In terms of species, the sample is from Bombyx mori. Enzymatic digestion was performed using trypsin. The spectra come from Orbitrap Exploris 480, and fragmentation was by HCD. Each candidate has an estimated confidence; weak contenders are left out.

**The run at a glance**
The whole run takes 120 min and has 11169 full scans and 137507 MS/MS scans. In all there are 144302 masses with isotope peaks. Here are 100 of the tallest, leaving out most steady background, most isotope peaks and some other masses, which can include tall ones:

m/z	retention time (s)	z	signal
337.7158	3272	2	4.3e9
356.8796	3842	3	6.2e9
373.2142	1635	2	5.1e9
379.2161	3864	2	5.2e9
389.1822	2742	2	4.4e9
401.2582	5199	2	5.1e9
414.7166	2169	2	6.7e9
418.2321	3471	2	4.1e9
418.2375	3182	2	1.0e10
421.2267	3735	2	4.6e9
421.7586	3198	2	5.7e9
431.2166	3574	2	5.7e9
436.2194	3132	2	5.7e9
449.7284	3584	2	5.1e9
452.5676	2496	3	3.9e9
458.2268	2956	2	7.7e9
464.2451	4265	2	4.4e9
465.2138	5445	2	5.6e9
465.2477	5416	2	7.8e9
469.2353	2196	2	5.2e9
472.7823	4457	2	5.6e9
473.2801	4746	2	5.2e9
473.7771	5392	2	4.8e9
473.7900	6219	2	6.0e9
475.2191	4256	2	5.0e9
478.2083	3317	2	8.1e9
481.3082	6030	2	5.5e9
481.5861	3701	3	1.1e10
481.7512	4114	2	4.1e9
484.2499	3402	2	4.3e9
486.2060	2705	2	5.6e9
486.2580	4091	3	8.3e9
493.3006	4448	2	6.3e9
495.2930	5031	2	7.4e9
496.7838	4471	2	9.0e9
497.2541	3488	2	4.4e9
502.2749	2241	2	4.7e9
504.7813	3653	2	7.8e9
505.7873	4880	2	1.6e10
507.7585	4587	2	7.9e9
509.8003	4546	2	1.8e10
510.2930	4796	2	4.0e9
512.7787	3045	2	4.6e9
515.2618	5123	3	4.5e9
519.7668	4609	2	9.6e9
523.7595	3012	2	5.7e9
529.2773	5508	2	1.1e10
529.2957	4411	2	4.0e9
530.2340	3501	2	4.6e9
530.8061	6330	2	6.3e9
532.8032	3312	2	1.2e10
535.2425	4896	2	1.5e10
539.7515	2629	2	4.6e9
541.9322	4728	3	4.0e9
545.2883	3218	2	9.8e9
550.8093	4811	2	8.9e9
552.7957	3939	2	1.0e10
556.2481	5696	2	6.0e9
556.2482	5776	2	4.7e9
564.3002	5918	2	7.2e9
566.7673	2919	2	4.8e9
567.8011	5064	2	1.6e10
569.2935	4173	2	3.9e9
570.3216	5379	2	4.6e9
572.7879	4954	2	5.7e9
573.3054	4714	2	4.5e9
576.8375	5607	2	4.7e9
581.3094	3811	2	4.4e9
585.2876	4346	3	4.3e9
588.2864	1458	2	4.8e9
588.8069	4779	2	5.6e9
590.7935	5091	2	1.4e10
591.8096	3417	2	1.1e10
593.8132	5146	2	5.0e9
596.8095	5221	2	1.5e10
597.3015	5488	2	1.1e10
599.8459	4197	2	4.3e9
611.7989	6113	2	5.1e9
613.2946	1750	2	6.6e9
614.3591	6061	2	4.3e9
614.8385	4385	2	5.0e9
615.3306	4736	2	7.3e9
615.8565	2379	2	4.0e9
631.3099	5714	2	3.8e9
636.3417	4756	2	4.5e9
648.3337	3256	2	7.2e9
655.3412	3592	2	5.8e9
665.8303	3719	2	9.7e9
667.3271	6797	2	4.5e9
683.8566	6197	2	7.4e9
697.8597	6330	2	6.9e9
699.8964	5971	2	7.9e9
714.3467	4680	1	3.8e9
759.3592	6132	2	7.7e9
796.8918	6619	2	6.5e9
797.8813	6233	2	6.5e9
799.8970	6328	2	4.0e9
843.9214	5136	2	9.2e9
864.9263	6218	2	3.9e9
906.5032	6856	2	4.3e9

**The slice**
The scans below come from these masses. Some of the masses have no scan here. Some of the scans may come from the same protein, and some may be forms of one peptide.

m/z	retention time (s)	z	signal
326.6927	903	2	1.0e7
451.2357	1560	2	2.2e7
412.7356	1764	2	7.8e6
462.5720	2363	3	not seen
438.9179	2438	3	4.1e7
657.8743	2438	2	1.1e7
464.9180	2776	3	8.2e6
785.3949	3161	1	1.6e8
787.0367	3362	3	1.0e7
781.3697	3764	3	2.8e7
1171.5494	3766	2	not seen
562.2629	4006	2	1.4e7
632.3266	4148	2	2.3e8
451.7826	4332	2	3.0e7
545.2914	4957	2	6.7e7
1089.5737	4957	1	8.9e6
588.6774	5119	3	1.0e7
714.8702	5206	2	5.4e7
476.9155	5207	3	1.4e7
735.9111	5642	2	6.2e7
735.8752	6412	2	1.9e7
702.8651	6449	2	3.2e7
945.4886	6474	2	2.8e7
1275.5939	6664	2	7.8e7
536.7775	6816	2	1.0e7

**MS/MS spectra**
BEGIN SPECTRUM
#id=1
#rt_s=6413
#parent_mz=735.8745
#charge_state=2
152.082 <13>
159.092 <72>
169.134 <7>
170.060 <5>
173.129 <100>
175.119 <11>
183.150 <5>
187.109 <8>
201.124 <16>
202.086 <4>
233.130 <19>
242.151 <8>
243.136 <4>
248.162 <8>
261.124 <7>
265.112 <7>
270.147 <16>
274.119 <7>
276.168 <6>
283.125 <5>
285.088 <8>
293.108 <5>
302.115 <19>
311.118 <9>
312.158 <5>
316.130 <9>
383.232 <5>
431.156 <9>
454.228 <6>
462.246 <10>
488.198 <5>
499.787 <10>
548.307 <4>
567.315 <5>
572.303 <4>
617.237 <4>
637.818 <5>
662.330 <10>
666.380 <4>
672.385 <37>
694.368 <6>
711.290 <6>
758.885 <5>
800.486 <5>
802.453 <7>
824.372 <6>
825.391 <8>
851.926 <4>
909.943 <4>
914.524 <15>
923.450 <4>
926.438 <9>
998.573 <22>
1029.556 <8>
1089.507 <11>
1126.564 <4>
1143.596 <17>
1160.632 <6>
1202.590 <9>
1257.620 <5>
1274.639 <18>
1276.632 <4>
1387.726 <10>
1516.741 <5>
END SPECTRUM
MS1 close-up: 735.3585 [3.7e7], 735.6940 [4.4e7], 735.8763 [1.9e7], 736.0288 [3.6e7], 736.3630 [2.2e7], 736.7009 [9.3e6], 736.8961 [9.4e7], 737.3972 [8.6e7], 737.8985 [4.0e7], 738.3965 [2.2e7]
Fragment annotation: 248.162 y2+ +TK, 548.307 y5+ +SNV, 1160.632 y10+, 311.118 b2+ +(+42.01)-HM, 711.290 b5+ +VDW, 824.372 b6+ +I, 923.450 b7+ +V, 1143.596 y10-NH3+, 572.303 y10-NH3++, 1274.639 y11-NH3+, 637.818 y11-NH3++, 293.108 b2-H2O+, 152.082 a1+, 283.125 a2+, 159.092 Imm-W
Best match: (+42.01)-HMVDWIVSNVTK
Posterior probability: 0.25
Competing matches: none
From: ATP synthase subunit b (Q2F5T4), if the peptide is right

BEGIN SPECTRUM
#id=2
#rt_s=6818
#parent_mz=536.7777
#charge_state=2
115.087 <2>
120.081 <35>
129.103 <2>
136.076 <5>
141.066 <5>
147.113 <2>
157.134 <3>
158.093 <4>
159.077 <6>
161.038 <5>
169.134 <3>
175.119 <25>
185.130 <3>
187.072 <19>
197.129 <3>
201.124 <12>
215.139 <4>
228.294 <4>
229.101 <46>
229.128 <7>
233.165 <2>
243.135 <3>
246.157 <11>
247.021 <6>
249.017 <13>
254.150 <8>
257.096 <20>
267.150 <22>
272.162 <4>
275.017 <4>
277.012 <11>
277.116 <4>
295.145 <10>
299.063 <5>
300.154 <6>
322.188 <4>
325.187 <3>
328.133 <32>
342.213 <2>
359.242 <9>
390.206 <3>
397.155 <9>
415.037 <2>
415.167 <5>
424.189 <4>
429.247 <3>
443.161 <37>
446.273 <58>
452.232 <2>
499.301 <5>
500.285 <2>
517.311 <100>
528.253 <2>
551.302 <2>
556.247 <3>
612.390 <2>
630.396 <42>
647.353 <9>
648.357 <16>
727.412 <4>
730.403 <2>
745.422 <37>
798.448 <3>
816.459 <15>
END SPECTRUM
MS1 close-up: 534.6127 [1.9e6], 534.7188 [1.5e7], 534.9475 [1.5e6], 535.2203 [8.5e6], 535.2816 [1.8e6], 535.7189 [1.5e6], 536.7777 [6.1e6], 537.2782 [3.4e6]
Fragment annotation: 175.119 y1+ +R, 246.157 y2+ +A, 359.242 y3+ +L, 446.273 y4+ +S, 517.311 y5+ +A, 630.396 y6+ +L, 745.422 y7+ +D, 816.459 y8+ +A, 257.096 b2+ +C(+39.99)I, 328.133 b3+ +A, 443.161 b4+ +D, 556.247 b5+ +L, 158.093 y1-NH3+, 229.128 y2-NH3+, 342.213 y3-NH3+, 429.247 y4-NH3+, 499.301 y5-H2O+, 500.285 y5-NH3+, 612.390 y6-H2O+, 727.412 y7-H2O+, 798.448 y8-H2O+, 229.101 a2+, 415.167 a4+, 528.253 a5+, 141.066 AS-H2O internal, 157.134 IA-CO internal, 159.077 AS internal, 185.130 IA internal, 187.072 AD internal, 201.124 SL internal, 254.150 LAS-H2O internal, 272.162 LAS internal, 300.154 IAD internal
Best match: C(+39.99)IADLASLAR
Posterior probability: 0.75
Competing matches: none
From: ATP synthase subunit b (Q2F5T4), if the peptide is right

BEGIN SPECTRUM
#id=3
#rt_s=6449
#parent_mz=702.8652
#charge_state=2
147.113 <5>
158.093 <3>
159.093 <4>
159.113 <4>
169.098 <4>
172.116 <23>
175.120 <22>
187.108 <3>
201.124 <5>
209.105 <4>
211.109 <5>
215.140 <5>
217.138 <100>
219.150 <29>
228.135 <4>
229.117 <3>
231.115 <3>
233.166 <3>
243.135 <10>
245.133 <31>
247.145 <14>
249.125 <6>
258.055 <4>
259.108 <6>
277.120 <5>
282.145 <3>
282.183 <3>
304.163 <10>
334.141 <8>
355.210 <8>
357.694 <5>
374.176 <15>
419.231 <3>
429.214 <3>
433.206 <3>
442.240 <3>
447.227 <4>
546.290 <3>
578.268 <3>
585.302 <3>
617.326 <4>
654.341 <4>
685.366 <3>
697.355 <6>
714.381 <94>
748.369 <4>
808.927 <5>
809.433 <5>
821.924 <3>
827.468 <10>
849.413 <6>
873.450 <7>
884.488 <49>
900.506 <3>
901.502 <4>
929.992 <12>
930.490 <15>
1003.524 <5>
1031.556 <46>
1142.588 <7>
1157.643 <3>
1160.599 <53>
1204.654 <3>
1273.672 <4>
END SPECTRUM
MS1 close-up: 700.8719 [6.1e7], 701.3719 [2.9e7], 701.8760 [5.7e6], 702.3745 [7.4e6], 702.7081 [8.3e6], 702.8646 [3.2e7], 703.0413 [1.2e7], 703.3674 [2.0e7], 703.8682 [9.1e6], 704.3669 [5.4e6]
Fragment annotation: 175.120 y1+ +R, 304.163 y2+ +E, 433.206 y3+ +E, 546.290 y4+ +L, 617.326 y5+ +A, 714.381 y6+ +P, 357.694 y6++, 827.468 y7+ +L, 884.488 y8+ +G, 1031.556 y9+ +F, 1160.599 y10+ +E, 1273.672 y11+ +I, 245.133 b2+ +MI, 374.176 b3+ +E, 578.268 b5+ +FG, 158.093 y1-NH3+, 697.355 y6-NH3+, 1142.588 y10-H2O+, 217.138 a2+, 169.098 PA internal, 215.140 IE-CO internal, 243.135 IE internal, 249.125 EF-CO internal, 259.108 EF-H2O internal, 277.120 EF internal, 282.183 LPA internal, 334.141 EFG internal, 447.227 IEFG internal
Best match: MIEFGLPALEER
Posterior probability: 0.99
Competing matches: none
From: AAA+ ATPase domain-containing protein (A0A8R2QVU5)
Likely interfering peptide: VFLENVIRDAVTYTEHAK/3 at m/z 702.37, with 147.113 y1+, 247.145 b2+, 355.210 y3+, 585.302 y5+, 748.369 y6+, 849.413 y7+, 1157.643 b10+

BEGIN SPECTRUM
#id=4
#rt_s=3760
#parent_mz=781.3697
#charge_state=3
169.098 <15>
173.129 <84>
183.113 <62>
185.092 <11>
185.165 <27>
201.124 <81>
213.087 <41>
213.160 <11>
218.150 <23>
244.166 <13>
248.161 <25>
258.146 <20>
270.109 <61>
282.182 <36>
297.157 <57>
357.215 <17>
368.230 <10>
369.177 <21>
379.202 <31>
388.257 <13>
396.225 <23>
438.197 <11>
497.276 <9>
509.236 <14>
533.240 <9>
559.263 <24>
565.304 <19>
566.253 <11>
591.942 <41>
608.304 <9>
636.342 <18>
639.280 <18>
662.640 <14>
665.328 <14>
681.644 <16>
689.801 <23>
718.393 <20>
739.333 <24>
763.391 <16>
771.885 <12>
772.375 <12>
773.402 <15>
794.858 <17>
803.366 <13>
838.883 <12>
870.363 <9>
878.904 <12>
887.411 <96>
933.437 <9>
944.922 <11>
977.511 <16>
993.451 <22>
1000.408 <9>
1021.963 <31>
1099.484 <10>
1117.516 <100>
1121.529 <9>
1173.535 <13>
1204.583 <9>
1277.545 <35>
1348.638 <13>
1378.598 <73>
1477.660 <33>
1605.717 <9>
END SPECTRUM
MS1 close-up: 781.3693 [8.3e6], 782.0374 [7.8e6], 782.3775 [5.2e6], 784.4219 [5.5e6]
Fragment annotation: 248.161 y2+ +TK, 379.202 y3+ +M, 565.304 y5+ +SV, 636.342 y6+ +A, 773.402 y7+ +H, 933.437 y8+ +C(+57.02), 1117.516 y10+ +PS, 559.263 y10++, 1277.545 y11+ +C(+57.02), 639.280 y11++, 1378.598 y12+ +T, 689.801 y12++, 1477.660 y13+ +V, 739.333 y13++, 1605.717 y14+ +Q, 803.366 y14++, 838.883 y15++ +A, 887.411 y16++ +P, 944.922 y17++ +D, 993.451 y18++ +P, 1021.963 y19++ +G, 681.644 y19+++, 201.124 b2+ +VT, 357.215 b4+ +VG, 794.858 y14-NH3++, 878.904 y16-NH3++, 183.113 b2-H2O+, 282.182 b3-H2O+, 173.129 a2+, 169.098 PA internal, 185.092 PS internal, 213.087 PD internal, 258.146 TVG internal, 270.109 GPD internal, 297.157 PAQ internal, 369.177 VGPD internal, 396.225 PAQV internal, 497.276 PAQVT internal, 509.236 PDPAQ internal, 608.304 PDPAQV internal
Best match: VTVGPDPAQVTC(+57.02)PSC(+57.02)HASVMTK
Posterior probability: 0.99
Competing matches: none
From: LITAF domain-containing protein (A0A8R2DKZ1)

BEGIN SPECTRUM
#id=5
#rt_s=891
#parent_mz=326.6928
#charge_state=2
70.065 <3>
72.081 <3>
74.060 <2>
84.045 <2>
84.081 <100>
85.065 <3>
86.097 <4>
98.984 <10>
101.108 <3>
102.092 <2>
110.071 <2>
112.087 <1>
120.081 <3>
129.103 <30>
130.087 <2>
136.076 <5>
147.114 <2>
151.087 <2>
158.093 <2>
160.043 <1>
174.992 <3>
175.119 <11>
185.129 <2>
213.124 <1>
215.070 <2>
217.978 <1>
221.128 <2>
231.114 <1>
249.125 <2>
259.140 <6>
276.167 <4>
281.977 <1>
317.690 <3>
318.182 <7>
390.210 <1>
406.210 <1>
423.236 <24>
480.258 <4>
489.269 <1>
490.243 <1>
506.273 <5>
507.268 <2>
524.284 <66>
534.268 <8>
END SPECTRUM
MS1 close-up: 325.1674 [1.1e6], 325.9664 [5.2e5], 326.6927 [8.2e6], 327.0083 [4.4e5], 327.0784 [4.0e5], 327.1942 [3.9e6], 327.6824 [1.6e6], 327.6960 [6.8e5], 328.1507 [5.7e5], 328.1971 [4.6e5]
Fragment annotation: no ion series assigned
Best match: unassigned

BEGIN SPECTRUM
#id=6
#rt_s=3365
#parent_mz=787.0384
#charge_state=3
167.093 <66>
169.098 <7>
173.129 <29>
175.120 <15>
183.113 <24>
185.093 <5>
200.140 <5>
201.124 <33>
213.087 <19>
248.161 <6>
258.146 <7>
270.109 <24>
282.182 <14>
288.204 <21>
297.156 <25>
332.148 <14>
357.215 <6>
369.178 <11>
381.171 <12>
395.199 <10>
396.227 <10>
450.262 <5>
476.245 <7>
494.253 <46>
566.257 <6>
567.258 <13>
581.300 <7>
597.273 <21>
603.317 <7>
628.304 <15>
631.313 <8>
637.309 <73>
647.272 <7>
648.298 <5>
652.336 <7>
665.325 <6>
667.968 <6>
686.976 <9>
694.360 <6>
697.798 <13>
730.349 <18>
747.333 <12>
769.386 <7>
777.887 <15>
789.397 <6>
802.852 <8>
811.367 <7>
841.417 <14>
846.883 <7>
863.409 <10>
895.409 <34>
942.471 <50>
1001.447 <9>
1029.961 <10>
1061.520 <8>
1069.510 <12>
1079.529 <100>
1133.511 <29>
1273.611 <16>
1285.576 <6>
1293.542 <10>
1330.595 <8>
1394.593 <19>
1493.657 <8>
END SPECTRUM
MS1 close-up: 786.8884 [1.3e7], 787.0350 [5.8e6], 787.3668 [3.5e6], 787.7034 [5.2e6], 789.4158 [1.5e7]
Fragment annotation: 248.161 y2+ +TK, 395.199 y3+ +M(+15.99), 581.300 y5+ +SV, 652.336 y6+ +A, 789.397 y7+ +H, 1133.511 y10+ +PSC(+57.02), 567.258 y10++, 1293.542 y11+ +C(+57.02), 647.272 y11++, 1394.593 y12+ +T, 697.798 y12++, 1493.657 y13+ +V, 747.333 y13++, 811.367 y14++ +Q, 846.883 y15++ +A, 895.409 y16++ +P, 1001.447 y18++ +PD, 1029.961 y19++ +G, 686.976 y19+++, 201.124 b2+ +VT, 357.215 b4+ +VG, 1069.510 y10-CH4SO+, 1330.595 y12-CH4SO+, 802.852 y14-NH3++, 863.409 y16-CH4SO++, 183.113 b2-H2O+, 282.182 b3-H2O+, 173.129 a2+, 258.146 TVG internal, 270.109 GPD internal, 297.156 PAQ internal, 369.178 VGPD internal, 396.227 PAQV internal
Best match: VTVGPDPAQVTC(+57.02)PSC(+57.02)HASVM(+15.99)TK picked at isotope +1
Posterior probability: 0.99
Competing matches: none
From: LITAF domain-containing protein (A0A8R2DKZ1)

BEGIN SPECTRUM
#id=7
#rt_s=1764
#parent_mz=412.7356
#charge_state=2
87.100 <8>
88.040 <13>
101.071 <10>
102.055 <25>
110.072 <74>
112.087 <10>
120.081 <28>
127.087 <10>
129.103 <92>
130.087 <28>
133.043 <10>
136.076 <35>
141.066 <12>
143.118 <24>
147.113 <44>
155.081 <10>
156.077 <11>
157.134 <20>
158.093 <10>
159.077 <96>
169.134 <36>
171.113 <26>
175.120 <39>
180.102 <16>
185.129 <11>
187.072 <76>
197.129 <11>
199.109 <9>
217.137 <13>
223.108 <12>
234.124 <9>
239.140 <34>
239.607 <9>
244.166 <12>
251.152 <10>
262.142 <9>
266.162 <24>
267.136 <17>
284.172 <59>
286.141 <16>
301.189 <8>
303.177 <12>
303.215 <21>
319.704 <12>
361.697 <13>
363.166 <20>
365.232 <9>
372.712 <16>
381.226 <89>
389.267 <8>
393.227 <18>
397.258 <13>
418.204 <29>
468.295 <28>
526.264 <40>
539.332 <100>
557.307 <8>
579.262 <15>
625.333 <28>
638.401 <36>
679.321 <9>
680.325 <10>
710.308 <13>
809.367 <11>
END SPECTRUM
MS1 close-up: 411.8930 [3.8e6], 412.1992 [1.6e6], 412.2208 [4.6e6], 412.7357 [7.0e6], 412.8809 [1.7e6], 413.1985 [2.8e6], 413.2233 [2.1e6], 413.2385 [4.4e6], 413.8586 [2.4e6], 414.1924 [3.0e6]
Fragment annotation: 147.113 y1+ +K, 284.172 y2+ +H, 397.258 y3+ +I, 468.295 y4+ +A, 539.332 y5+ +A, 638.401 y6+ +V, 319.704 y6++, 187.072 b2+ +DA, 286.141 b3+ +V, 129.103 y1-H2O+, 130.087 y1-NH3+, 266.162 y2-H2O+, 88.040 a1+, 159.077 a2+, 393.227 AAIH internal, 110.072 Imm-H
Best match: DAVAAIHK
Posterior probability: 0.99
Competing matches: none
From: AAA+ ATPase domain-containing protein (A0A8R2QVU5)

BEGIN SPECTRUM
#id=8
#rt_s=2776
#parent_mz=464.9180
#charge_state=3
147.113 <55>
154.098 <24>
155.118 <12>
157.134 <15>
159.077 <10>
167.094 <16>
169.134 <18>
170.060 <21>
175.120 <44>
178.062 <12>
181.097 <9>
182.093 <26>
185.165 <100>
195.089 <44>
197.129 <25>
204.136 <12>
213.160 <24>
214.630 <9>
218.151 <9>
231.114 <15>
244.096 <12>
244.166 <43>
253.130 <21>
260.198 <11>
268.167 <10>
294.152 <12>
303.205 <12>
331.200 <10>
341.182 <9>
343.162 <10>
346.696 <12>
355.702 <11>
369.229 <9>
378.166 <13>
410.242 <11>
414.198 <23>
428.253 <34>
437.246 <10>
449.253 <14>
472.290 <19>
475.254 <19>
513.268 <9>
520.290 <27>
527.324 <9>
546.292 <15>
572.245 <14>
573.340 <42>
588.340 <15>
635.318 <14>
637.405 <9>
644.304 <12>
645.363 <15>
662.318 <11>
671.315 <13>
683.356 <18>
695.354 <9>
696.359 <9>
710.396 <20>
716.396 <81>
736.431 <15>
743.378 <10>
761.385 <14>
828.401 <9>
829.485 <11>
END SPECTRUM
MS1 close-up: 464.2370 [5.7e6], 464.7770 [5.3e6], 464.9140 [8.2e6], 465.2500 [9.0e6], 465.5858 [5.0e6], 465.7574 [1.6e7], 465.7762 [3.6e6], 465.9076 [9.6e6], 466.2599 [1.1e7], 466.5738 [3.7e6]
Fragment annotation: 147.113 y1+ +K, 218.151 y2+ +A, 475.254 y4+ +EQ, 588.340 y5+ +I
Best match: IKEYEAAIEQAK
Posterior probability: 0.90
Competing matches: none
From: AAA+ ATPase domain-containing protein (A0A8R2QVU5)

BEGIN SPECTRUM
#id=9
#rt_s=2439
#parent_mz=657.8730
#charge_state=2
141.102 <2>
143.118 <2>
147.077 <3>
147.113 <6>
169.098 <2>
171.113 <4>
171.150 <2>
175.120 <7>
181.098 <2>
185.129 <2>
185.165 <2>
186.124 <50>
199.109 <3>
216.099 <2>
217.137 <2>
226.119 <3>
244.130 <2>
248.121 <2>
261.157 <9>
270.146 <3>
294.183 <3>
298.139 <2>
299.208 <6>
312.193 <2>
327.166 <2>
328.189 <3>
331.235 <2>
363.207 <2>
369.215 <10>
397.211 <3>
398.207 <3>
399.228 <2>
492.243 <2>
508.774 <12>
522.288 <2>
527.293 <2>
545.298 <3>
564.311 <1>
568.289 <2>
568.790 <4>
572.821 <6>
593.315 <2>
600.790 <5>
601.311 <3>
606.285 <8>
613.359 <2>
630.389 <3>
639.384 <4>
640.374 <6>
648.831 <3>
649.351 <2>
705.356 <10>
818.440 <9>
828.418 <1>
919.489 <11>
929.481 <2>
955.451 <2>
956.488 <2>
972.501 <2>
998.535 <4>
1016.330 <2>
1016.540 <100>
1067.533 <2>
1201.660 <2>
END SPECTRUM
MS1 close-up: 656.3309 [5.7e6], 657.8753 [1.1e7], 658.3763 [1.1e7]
Fragment annotation: 175.120 y1+ +R, 492.243 y4+ +ETS, 606.285 y5+ +N, 705.356 y6+ +V, 818.440 y7+ +L, 919.489 y8+ +T, 1016.540 y9+ +P, 508.774 y9++, 572.821 y10++ +K, 1201.660 y11+ +G, 171.113 b2+ +IG, 299.208 b3+ +K, 998.535 y9-H2O+, 564.311 y10-NH3++, 143.118 a2+, 181.098 PT-H2O internal, 186.124 GK internal, 199.109 PT internal, 294.183 PTL-H2O internal, 312.193 PTL internal
Best match: IGKPTLVNETSR
Posterior probability: 0.99
Competing matches: none
From: AAA+ ATPase domain-containing protein (A0A8R2QVU5)

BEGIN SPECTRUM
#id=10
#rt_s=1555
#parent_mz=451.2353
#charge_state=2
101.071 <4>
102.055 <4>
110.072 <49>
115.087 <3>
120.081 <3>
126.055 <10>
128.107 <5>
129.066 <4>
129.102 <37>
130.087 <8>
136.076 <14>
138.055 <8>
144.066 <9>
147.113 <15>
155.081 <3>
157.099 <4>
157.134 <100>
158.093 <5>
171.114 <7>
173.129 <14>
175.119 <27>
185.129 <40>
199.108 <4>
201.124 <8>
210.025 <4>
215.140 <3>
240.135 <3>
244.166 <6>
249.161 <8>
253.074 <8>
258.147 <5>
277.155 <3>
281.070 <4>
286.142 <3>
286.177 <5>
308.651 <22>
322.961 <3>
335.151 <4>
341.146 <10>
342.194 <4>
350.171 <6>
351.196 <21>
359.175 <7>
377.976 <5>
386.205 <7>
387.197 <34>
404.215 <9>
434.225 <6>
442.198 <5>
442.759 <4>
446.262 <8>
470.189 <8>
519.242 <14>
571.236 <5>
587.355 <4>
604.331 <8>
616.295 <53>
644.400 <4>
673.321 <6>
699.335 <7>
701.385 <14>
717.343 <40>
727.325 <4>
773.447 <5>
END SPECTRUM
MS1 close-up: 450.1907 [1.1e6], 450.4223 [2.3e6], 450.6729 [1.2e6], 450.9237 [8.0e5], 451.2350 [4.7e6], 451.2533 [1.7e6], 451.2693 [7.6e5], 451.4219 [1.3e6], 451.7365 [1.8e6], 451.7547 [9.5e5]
Fragment annotation: 147.113 y1+ +K, 404.215 y3+ +QE, 519.242 y4+ +D, 616.295 y5+ +P, 308.651 y5++, 717.343 y6+ +T, 359.175 y6++, 185.129 b2+ +AI, 286.177 b3+ +T, 129.102 y1-H2O+, 130.087 y1-NH3+, 258.147 y2-H2O+, 386.205 y3-H2O+, 699.335 y6-H2O+, 350.171 y6-H2O++, 157.134 a2+, 171.114 TP-CO internal, 199.108 TP internal, 215.140 IT internal, 341.146 PDQ internal, 470.189 PDQE internal, 101.071 Imm-Q, 102.055 Imm-E
Best match: AITPDQEK
Posterior probability: 0.99
Competing matches: none
From: ATP synthase subunit b (Q2F5T4)

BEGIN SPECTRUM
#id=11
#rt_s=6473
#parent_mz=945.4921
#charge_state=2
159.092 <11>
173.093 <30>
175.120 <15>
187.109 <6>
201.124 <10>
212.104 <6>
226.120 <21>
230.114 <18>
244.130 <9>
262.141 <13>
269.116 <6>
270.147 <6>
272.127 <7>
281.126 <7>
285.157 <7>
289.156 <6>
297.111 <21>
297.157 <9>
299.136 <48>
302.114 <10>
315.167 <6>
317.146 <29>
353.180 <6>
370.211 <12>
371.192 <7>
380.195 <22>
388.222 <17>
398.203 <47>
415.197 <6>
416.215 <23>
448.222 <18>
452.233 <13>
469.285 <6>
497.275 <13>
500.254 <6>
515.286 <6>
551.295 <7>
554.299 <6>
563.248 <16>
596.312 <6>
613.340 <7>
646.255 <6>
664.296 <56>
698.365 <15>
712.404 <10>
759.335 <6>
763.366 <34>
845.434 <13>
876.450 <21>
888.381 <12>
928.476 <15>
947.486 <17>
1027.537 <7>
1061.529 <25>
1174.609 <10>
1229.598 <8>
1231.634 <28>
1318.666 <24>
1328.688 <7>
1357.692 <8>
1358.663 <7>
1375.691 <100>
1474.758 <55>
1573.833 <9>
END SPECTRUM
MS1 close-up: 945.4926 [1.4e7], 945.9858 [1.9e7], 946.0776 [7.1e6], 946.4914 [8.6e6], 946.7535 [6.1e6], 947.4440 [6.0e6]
Fragment annotation: 262.141 y2+ +DK, 448.222 y3+ +W, 563.248 y4+ +D, 664.296 y5+ +T, 763.366 y6+ +V, 876.450 y7+ +L, 947.486 y8+ +A, 1061.529 y9+ +N, 1174.609 y10+ +L, 1231.634 y11+ +G, 1318.666 y12+ +S, 1375.691 y13+ +G, 1474.758 y14+ +V, 1573.833 y15+ +V, 173.093 b2+ +TA, 230.114 b3+ +G, 317.146 b4+ +S, 416.215 b5+ +V, 515.286 b6+ +V, 244.130 y2-H2O+, 1358.663 y13-NH3+, 212.104 b3-H2O+, 299.136 b4-H2O+, 398.203 b5-H2O+, 497.275 b6-H2O+, 554.299 b7-H2O+, 388.222 a5+, 187.109 SV internal, 201.124 VT internal, 285.157 GLN internal, 302.114 DW internal, 315.167 AGSV internal, 159.092 Imm-W
Best match: TAGSVVGSGLNALVTDWDK
Posterior probability: 0.90
Competing matches: none
From: AAA+ ATPase domain-containing protein (A0A8R2QVU5)

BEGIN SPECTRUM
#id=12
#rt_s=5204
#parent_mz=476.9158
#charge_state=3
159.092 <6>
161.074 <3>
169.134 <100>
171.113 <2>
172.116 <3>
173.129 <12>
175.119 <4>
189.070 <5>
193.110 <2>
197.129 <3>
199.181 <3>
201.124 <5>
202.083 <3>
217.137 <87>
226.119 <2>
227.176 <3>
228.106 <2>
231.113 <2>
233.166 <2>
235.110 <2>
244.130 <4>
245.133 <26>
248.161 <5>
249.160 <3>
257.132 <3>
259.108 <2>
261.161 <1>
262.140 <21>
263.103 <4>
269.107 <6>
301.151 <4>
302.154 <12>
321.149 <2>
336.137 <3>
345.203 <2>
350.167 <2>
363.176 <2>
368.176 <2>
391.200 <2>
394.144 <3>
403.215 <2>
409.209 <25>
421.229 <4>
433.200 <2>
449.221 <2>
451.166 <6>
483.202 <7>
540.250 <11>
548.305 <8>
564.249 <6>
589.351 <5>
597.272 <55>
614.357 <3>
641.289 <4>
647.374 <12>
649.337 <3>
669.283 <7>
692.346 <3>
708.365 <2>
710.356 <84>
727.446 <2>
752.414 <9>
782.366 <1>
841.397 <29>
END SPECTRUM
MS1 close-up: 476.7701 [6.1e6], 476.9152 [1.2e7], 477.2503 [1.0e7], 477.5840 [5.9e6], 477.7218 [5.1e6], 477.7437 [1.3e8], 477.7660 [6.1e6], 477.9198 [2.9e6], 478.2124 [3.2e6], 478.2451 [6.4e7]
Fragment annotation: 248.161 y2+ +TK, 548.305 y5+ +SNV, 647.374 y6+ +V, 269.107 b2+ +HM, 368.176 b3+ +V, 483.202 b4+ +D, 669.283 b5+ +W, 782.366 b6+ +I, 350.167 b3-H2O+, 641.289 a5+, 159.092 Imm-W
Best match: HMVDWIVSNVTK
Posterior probability: 0.90
Competing matches: none
From: ATP synthase subunit b (Q2F5T4)

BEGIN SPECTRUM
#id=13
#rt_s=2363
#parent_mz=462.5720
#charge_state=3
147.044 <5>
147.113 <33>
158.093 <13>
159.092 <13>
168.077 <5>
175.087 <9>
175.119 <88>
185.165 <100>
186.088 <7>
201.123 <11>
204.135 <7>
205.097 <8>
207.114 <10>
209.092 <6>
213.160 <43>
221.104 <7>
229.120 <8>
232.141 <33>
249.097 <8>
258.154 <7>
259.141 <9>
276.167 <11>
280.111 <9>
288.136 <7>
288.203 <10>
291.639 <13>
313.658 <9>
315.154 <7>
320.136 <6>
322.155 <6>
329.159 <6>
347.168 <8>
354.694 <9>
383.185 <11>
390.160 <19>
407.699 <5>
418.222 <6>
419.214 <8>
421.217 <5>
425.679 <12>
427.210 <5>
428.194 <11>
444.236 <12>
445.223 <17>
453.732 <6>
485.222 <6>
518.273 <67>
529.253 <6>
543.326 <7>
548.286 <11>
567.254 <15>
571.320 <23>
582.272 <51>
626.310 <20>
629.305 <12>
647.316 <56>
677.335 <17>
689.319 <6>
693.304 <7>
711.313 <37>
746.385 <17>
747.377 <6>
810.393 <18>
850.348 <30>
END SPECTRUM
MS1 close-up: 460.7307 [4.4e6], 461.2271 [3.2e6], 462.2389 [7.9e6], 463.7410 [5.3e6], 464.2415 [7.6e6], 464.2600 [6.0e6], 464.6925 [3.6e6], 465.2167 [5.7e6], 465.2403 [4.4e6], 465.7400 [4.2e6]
Fragment annotation: 175.119 y1+ +R, 288.203 y2+ +L, 548.286 y4+ +ME, 677.335 y5+ +E, 407.699 y6++ +H, 571.320 b5+, 354.694 b6++ +H, 419.214 b7++ +E, 158.093 y1-NH3+, 543.326 a5+
Best match: RATIEHEMELR picked at isotope +1
Posterior probability: 0.98
Competing matches: none
From: AAA+ ATPase domain-containing protein (A0A8R2QVU5)

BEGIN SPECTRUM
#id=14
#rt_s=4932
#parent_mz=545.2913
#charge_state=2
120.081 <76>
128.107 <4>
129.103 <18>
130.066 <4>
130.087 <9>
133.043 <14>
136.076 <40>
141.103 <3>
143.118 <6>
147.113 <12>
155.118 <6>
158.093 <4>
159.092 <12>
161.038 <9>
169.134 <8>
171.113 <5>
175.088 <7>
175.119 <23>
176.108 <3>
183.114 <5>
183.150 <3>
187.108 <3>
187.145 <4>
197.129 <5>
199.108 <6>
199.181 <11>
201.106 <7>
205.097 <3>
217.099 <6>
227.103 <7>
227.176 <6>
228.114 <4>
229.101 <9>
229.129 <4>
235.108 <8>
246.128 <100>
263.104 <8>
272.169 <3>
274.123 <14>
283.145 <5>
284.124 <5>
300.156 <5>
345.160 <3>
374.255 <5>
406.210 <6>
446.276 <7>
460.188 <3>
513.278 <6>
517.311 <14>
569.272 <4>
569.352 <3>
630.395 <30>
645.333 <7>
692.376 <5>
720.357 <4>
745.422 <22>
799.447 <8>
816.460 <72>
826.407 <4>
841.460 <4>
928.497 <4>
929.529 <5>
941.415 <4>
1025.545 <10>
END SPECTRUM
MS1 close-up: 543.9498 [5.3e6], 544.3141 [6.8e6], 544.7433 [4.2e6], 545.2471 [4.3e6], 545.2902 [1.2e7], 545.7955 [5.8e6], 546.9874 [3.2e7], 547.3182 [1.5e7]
Fragment annotation: 175.119 y1+ +R, 446.276 y4+ +SLA, 517.311 y5+ +A, 630.395 y6+ +L, 745.422 y7+ +D, 816.460 y8+ +A, 274.123 b2+ +C(+57.02)I, 345.160 b3+ +A, 460.188 b4+ +D, 158.093 y1-NH3+, 229.129 y2-NH3+, 133.043 a1+, 246.128 a2+, 300.156 IAD internal
Best match: C(+57.02)IADLASLAR
Posterior probability: 0.99
Competing matches: none
From: ATP synthase subunit b (Q2F5T4)

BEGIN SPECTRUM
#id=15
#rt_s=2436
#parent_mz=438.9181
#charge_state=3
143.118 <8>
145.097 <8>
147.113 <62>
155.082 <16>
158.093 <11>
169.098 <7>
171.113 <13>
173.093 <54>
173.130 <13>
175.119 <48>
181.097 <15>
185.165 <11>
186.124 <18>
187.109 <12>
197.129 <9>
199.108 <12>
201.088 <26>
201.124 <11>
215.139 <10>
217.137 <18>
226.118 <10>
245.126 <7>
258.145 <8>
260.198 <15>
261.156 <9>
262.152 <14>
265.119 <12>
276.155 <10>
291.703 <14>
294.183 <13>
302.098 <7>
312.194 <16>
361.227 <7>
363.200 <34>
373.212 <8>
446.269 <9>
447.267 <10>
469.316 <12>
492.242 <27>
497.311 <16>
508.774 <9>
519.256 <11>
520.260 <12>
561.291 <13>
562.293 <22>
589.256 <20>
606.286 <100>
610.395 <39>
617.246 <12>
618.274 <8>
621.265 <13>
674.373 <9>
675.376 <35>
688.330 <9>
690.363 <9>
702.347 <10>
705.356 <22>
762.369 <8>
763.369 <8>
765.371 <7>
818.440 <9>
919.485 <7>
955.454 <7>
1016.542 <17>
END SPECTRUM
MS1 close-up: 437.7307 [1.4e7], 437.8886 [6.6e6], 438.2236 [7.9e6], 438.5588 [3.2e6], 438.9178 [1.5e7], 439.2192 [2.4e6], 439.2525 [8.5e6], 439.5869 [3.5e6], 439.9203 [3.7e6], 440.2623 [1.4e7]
The same neutral mass as scan 9, at another charge and at about the same time. The peaks in common include that scan's y1+, y4+, y5+, y6+, y7+, y8+, y9+ and y9++.
Fragment annotation: 175.119 y1+ +R, 262.152 y2+ +S, 363.200 y3+ +T, 492.242 y4+ +E, 606.286 y5+ +N, 705.356 y6+ +V, 818.440 y7+ +L, 919.485 y8+ +T, 1016.542 y9+ +P, 508.774 y9++, 171.113 b2+ +IG, 497.311 b5+ +KPT, 610.395 b6+ +L, 158.093 y1-NH3+, 245.126 y2-NH3+, 589.256 y5-NH3+, 688.330 y6-NH3+, 143.118 a2+, 469.316 a5+, 181.097 PT-H2O internal, 186.124 GK internal, 197.129 TL-H2O internal, 199.108 PT internal, 215.139 TL internal, 294.183 PTL-H2O internal, 312.194 PTL internal
Best match: IGKPTLVNETSR
Posterior probability: 0.99
Competing matches: none
From: AAA+ ATPase domain-containing protein (A0A8R2QVU5)

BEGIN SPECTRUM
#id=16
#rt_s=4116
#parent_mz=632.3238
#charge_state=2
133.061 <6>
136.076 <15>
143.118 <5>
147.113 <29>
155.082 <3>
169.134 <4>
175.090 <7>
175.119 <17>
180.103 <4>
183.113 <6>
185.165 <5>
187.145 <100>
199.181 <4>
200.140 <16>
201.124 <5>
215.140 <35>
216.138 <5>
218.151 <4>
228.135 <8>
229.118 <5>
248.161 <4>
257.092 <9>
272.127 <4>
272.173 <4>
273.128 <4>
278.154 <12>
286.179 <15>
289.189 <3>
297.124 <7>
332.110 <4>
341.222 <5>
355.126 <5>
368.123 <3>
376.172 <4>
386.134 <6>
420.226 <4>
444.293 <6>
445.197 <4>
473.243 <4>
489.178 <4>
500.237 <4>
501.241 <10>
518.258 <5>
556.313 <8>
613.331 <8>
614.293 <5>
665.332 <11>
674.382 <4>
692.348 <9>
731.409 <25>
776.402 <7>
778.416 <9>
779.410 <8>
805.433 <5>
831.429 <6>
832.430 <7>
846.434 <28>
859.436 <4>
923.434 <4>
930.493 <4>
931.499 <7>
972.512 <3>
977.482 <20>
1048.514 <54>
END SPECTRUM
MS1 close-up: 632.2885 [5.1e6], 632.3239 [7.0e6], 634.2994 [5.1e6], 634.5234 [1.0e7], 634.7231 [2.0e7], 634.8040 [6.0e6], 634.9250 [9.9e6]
Fragment annotation: 147.113 y1+ +K, 556.313 y6+, 613.331 y7+ +G, 776.402 y8+ +Y, 923.434 y9+ +M(+15.99), 228.135 b2+ +NL, 341.222 b3+ +L, 859.436 y9-CH4SO+, 200.140 a2+, 136.076 Imm-Y
Best match: NLLM(+15.99)YGPPGTGK
Posterior probability: 0.85
Competing matches: none
From: AAA+ ATPase domain-containing protein (A0A8R2QVU5)

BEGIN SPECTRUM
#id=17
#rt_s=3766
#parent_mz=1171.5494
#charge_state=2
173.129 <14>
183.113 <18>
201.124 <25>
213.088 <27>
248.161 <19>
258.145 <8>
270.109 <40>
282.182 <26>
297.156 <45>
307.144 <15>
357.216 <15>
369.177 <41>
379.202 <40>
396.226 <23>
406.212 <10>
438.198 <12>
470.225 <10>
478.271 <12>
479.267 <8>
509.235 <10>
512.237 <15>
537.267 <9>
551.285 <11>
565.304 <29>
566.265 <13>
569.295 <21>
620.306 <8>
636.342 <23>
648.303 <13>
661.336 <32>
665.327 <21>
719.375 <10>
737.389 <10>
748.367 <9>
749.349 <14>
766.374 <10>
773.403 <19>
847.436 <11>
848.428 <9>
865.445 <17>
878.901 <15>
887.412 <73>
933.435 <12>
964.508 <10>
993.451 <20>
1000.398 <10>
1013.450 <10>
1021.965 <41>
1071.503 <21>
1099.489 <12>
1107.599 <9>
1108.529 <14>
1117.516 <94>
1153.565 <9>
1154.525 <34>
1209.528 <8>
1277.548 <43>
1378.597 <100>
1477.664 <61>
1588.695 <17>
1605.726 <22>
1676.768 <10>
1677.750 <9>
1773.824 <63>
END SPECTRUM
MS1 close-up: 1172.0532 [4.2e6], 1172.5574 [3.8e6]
The same neutral mass as scan 4, in a different charge state and at about the same time. The peaks in common include that scan's y10+, y11+, y12+, y13+, y14+, y16++, y18++ and y19++.
Fragment annotation: 248.161 y2+ +TK, 379.202 y3+ +M, 478.271 y4+ +V, 565.304 y5+ +S, 636.342 y6+ +A, 773.403 y7+ +H, 933.435 y8+ +C(+57.02), 1117.516 y10+ +PS, 1277.548 y11+ +C(+57.02), 1378.597 y12+ +T, 1477.664 y13+ +V, 1605.726 y14+ +Q, 1676.768 y15+ +A, 1773.824 y16+ +P, 887.412 y16++, 993.451 y18++ +PD, 1021.965 y19++ +G, 1071.503 y20++ +V, 201.124 b2+ +VT, 357.216 b4+ +VG, 569.295 b6+ +PD, 737.389 b8+ +PA, 865.445 b9+ +Q, 964.508 b10+ +V, 1588.695 y14-NH3+, 878.901 y16-NH3++, 1013.450 y19-NH3++, 183.113 b2-H2O+, 282.182 b3-H2O+, 551.285 b6-H2O+, 719.375 b8-H2O+, 847.436 b9-H2O+, 173.129 a2+, 213.088 PD internal, 258.145 TVG internal, 270.109 GPD internal, 297.156 PAQ internal, 369.177 VGPD internal, 396.226 PAQV internal, 509.235 PDPAQ internal
Best match: VTVGPDPAQVTC(+57.02)PSC(+57.02)HASVMTK
Posterior probability: 0.99
Competing matches: none
From: LITAF domain-containing protein (A0A8R2DKZ1)

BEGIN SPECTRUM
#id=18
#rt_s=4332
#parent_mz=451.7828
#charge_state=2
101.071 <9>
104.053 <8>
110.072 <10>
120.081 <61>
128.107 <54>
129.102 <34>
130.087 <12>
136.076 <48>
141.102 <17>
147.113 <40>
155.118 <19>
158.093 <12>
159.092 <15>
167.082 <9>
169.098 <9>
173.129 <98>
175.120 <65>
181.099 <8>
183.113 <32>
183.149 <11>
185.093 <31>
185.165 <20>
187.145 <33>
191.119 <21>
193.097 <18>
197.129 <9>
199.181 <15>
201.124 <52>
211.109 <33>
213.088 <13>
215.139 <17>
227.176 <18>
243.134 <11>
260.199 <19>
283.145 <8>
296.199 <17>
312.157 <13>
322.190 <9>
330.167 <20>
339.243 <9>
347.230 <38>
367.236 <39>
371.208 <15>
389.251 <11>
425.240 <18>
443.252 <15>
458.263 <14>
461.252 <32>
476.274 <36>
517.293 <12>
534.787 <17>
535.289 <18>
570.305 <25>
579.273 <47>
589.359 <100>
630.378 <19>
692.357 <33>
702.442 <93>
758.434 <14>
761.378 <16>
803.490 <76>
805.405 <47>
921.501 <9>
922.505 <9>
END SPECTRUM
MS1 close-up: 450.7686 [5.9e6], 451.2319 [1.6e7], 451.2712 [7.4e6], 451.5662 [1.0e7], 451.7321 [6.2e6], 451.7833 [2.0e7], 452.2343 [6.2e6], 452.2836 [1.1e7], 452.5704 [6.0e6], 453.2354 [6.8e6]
Fragment annotation: 147.113 y1+ +K, 260.199 y2+ +I, 347.230 y3+ +S, 476.274 y4+ +E, 589.359 y5+ +L, 702.442 y6+ +I, 803.490 y7+ +T, 201.124 b2+ +VT, 129.102 y1-H2O+, 130.087 y1-NH3+, 458.263 y4-H2O+, 183.113 b2-H2O+, 296.199 b3-H2O+, 173.129 a2+, 312.157 LES-H2O internal, 330.167 LES internal, 443.252 ILES internal
Best match: VTILESIK
Posterior probability: 0.99
Competing matches: none
From: AAA+ ATPase domain-containing protein (A0A8R2QVU5)

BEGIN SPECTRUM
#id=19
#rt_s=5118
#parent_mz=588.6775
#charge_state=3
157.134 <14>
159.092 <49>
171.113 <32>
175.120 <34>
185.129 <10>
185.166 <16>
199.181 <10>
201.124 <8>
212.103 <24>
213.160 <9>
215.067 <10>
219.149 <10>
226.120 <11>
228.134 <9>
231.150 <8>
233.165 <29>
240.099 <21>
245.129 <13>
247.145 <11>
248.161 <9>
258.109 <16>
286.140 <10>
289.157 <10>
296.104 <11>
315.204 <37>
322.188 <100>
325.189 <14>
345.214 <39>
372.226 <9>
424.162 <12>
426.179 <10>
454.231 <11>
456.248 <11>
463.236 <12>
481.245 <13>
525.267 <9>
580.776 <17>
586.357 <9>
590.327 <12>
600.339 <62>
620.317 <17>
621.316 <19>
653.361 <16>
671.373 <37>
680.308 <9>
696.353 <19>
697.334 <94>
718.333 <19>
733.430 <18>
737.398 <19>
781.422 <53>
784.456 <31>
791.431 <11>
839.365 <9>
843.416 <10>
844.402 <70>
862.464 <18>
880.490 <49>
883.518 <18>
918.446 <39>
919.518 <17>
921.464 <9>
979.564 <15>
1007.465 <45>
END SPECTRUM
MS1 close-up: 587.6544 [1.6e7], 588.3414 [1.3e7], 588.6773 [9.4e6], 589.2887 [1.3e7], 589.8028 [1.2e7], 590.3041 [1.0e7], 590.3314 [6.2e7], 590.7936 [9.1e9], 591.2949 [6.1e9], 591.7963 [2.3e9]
Fragment annotation: 600.339 y5+, 671.373 y6+ +A, 784.456 y7+ +L, 883.518 y8+ +V, 653.361 b6+, 781.422 b8+ +AG, 880.490 b9+ +V, 979.564 b10+ +V, 226.120 b4-H2O++, 228.134 AGV internal, 325.189 PNL internal, 454.231 PNLE internal, 525.267 PQDAL internal
Best match: KPQDALAGVVLAPNLEK picked at isotope +1
Posterior probability: 0.90
Competing matches: none
From: AAA+ ATPase domain-containing protein (A0A8R2QVU5)

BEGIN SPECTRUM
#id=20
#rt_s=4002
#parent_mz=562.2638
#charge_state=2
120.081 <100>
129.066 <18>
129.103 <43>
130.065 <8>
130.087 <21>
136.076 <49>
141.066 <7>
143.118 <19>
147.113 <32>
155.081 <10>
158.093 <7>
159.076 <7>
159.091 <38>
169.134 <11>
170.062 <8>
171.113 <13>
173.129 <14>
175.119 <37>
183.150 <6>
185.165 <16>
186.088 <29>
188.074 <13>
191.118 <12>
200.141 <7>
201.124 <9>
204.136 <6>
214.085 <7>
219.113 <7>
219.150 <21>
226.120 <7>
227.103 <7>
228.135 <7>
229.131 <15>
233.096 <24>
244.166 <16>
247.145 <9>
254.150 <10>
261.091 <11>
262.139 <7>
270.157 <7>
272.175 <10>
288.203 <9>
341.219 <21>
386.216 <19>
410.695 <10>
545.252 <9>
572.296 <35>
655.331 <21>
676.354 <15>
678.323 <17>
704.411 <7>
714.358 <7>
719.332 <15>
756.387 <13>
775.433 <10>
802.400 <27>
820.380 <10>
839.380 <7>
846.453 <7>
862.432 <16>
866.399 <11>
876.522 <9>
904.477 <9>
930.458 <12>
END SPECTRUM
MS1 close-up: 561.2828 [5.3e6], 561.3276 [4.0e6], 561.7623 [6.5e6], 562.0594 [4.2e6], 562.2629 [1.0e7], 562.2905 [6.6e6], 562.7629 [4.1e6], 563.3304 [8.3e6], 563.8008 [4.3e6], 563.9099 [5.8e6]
Fragment annotation: 175.119 y1+ +R, 272.175 y2+ +P, 386.216 y4+ +GG, 572.296 y5+ +W, 719.332 y6+ +M(+15.99), 866.399 y7+ +F, 129.066 b2+ +GA, 186.088 b3+ +G, 655.331 y6-CH4SO+, 802.400 y7-CH4SO+, 930.458 y9-CH4SO+, 158.093 a3+, 120.081 Imm-F, 159.091 Imm-W
Best match: GAGAFM(+15.99)WGGPR picked at isotope +1
Posterior probability: 0.90
Competing matches: none
From: Glycogen debranching enzyme (A0A8R2R4E8)

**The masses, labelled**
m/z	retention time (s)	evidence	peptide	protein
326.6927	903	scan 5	not assigned	-
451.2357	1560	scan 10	AITPDQEK	ATP synthase subunit b (Q2F5T4)
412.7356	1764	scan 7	DAVAAIHK	AAA+ ATPase domain-containing protein (A0A8R2QVU5)
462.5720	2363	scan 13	RATIEHEMELR picked at isotope +1	AAA+ ATPase domain-containing protein (A0A8R2QVU5)
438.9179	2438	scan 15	IGKPTLVNETSR	AAA+ ATPase domain-containing protein (A0A8R2QVU5)
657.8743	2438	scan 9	IGKPTLVNETSR	AAA+ ATPase domain-containing protein (A0A8R2QVU5)
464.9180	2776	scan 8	IKEYEAAIEQAK	AAA+ ATPase domain-containing protein (A0A8R2QVU5)
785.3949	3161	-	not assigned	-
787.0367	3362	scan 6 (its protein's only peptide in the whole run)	VTVGPDPAQVTC(+57.02)PSC(+57.02)HASVM(+15.99)TK picked at isotope +1	LITAF domain-containing protein (A0A8R2DKZ1) (rests on one peptide)
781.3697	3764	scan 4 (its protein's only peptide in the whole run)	VTVGPDPAQVTC(+57.02)PSC(+57.02)HASVMTK	LITAF domain-containing protein (A0A8R2DKZ1) (rests on one peptide)
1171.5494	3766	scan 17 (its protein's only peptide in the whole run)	VTVGPDPAQVTC(+57.02)PSC(+57.02)HASVMTK	LITAF domain-containing protein (A0A8R2DKZ1) (rests on one peptide)
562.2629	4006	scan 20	GAGAFM(+15.99)WGGPR picked at isotope +1	Glycogen debranching enzyme (A0A8R2R4E8)
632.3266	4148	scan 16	NLLM(+15.99)YGPPGTGK	AAA+ ATPase domain-containing protein (A0A8R2QVU5)
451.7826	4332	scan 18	VTILESIK	AAA+ ATPase domain-containing protein (A0A8R2QVU5)
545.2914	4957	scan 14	C(+57.02)IADLASLAR	ATP synthase subunit b (Q2F5T4)
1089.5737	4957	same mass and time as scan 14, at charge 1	C(+57.02)IADLASLAR	ATP synthase subunit b (Q2F5T4)
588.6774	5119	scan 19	KPQDALAGVVLAPNLEK picked at isotope +1	AAA+ ATPase domain-containing protein (A0A8R2QVU5)
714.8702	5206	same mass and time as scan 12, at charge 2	HMVDWIVSNVTK	ATP synthase subunit b (Q2F5T4)
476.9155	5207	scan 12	HMVDWIVSNVTK	ATP synthase subunit b (Q2F5T4)
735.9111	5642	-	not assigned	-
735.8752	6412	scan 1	(+42.01)-HMVDWIVSNVTK (only a guess)	ATP synthase subunit b (Q2F5T4), if the peptide is right
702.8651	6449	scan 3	MIEFGLPALEER	AAA+ ATPase domain-containing protein (A0A8R2QVU5)
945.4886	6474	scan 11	TAGSVVGSGLNALVTDWDK	AAA+ ATPase domain-containing protein (A0A8R2QVU5)
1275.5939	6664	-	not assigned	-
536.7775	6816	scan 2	C(+39.99)IADLASLAR (uncertain)	ATP synthase subunit b (Q2F5T4), if the peptide is right

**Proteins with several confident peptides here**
- Scans 3, 7, 8, 9, 11, 13, 15, 16, 18 and 19: 9 peptides of AAA+ ATPase domain-containing protein (A0A8R2QVU5). These scans cover residues 90-101, 168-178, 217-243, 276-287, 310-326, 347-358, 387-394 and 470-481 of its 631 residues.
- Scans 10, 12 and 14: 3 peptides of ATP synthase subunit b (Q2F5T4). These scans cover residues 208-227 and 233-242 of its 243 residues. Scans 1 and 2 may belong here too.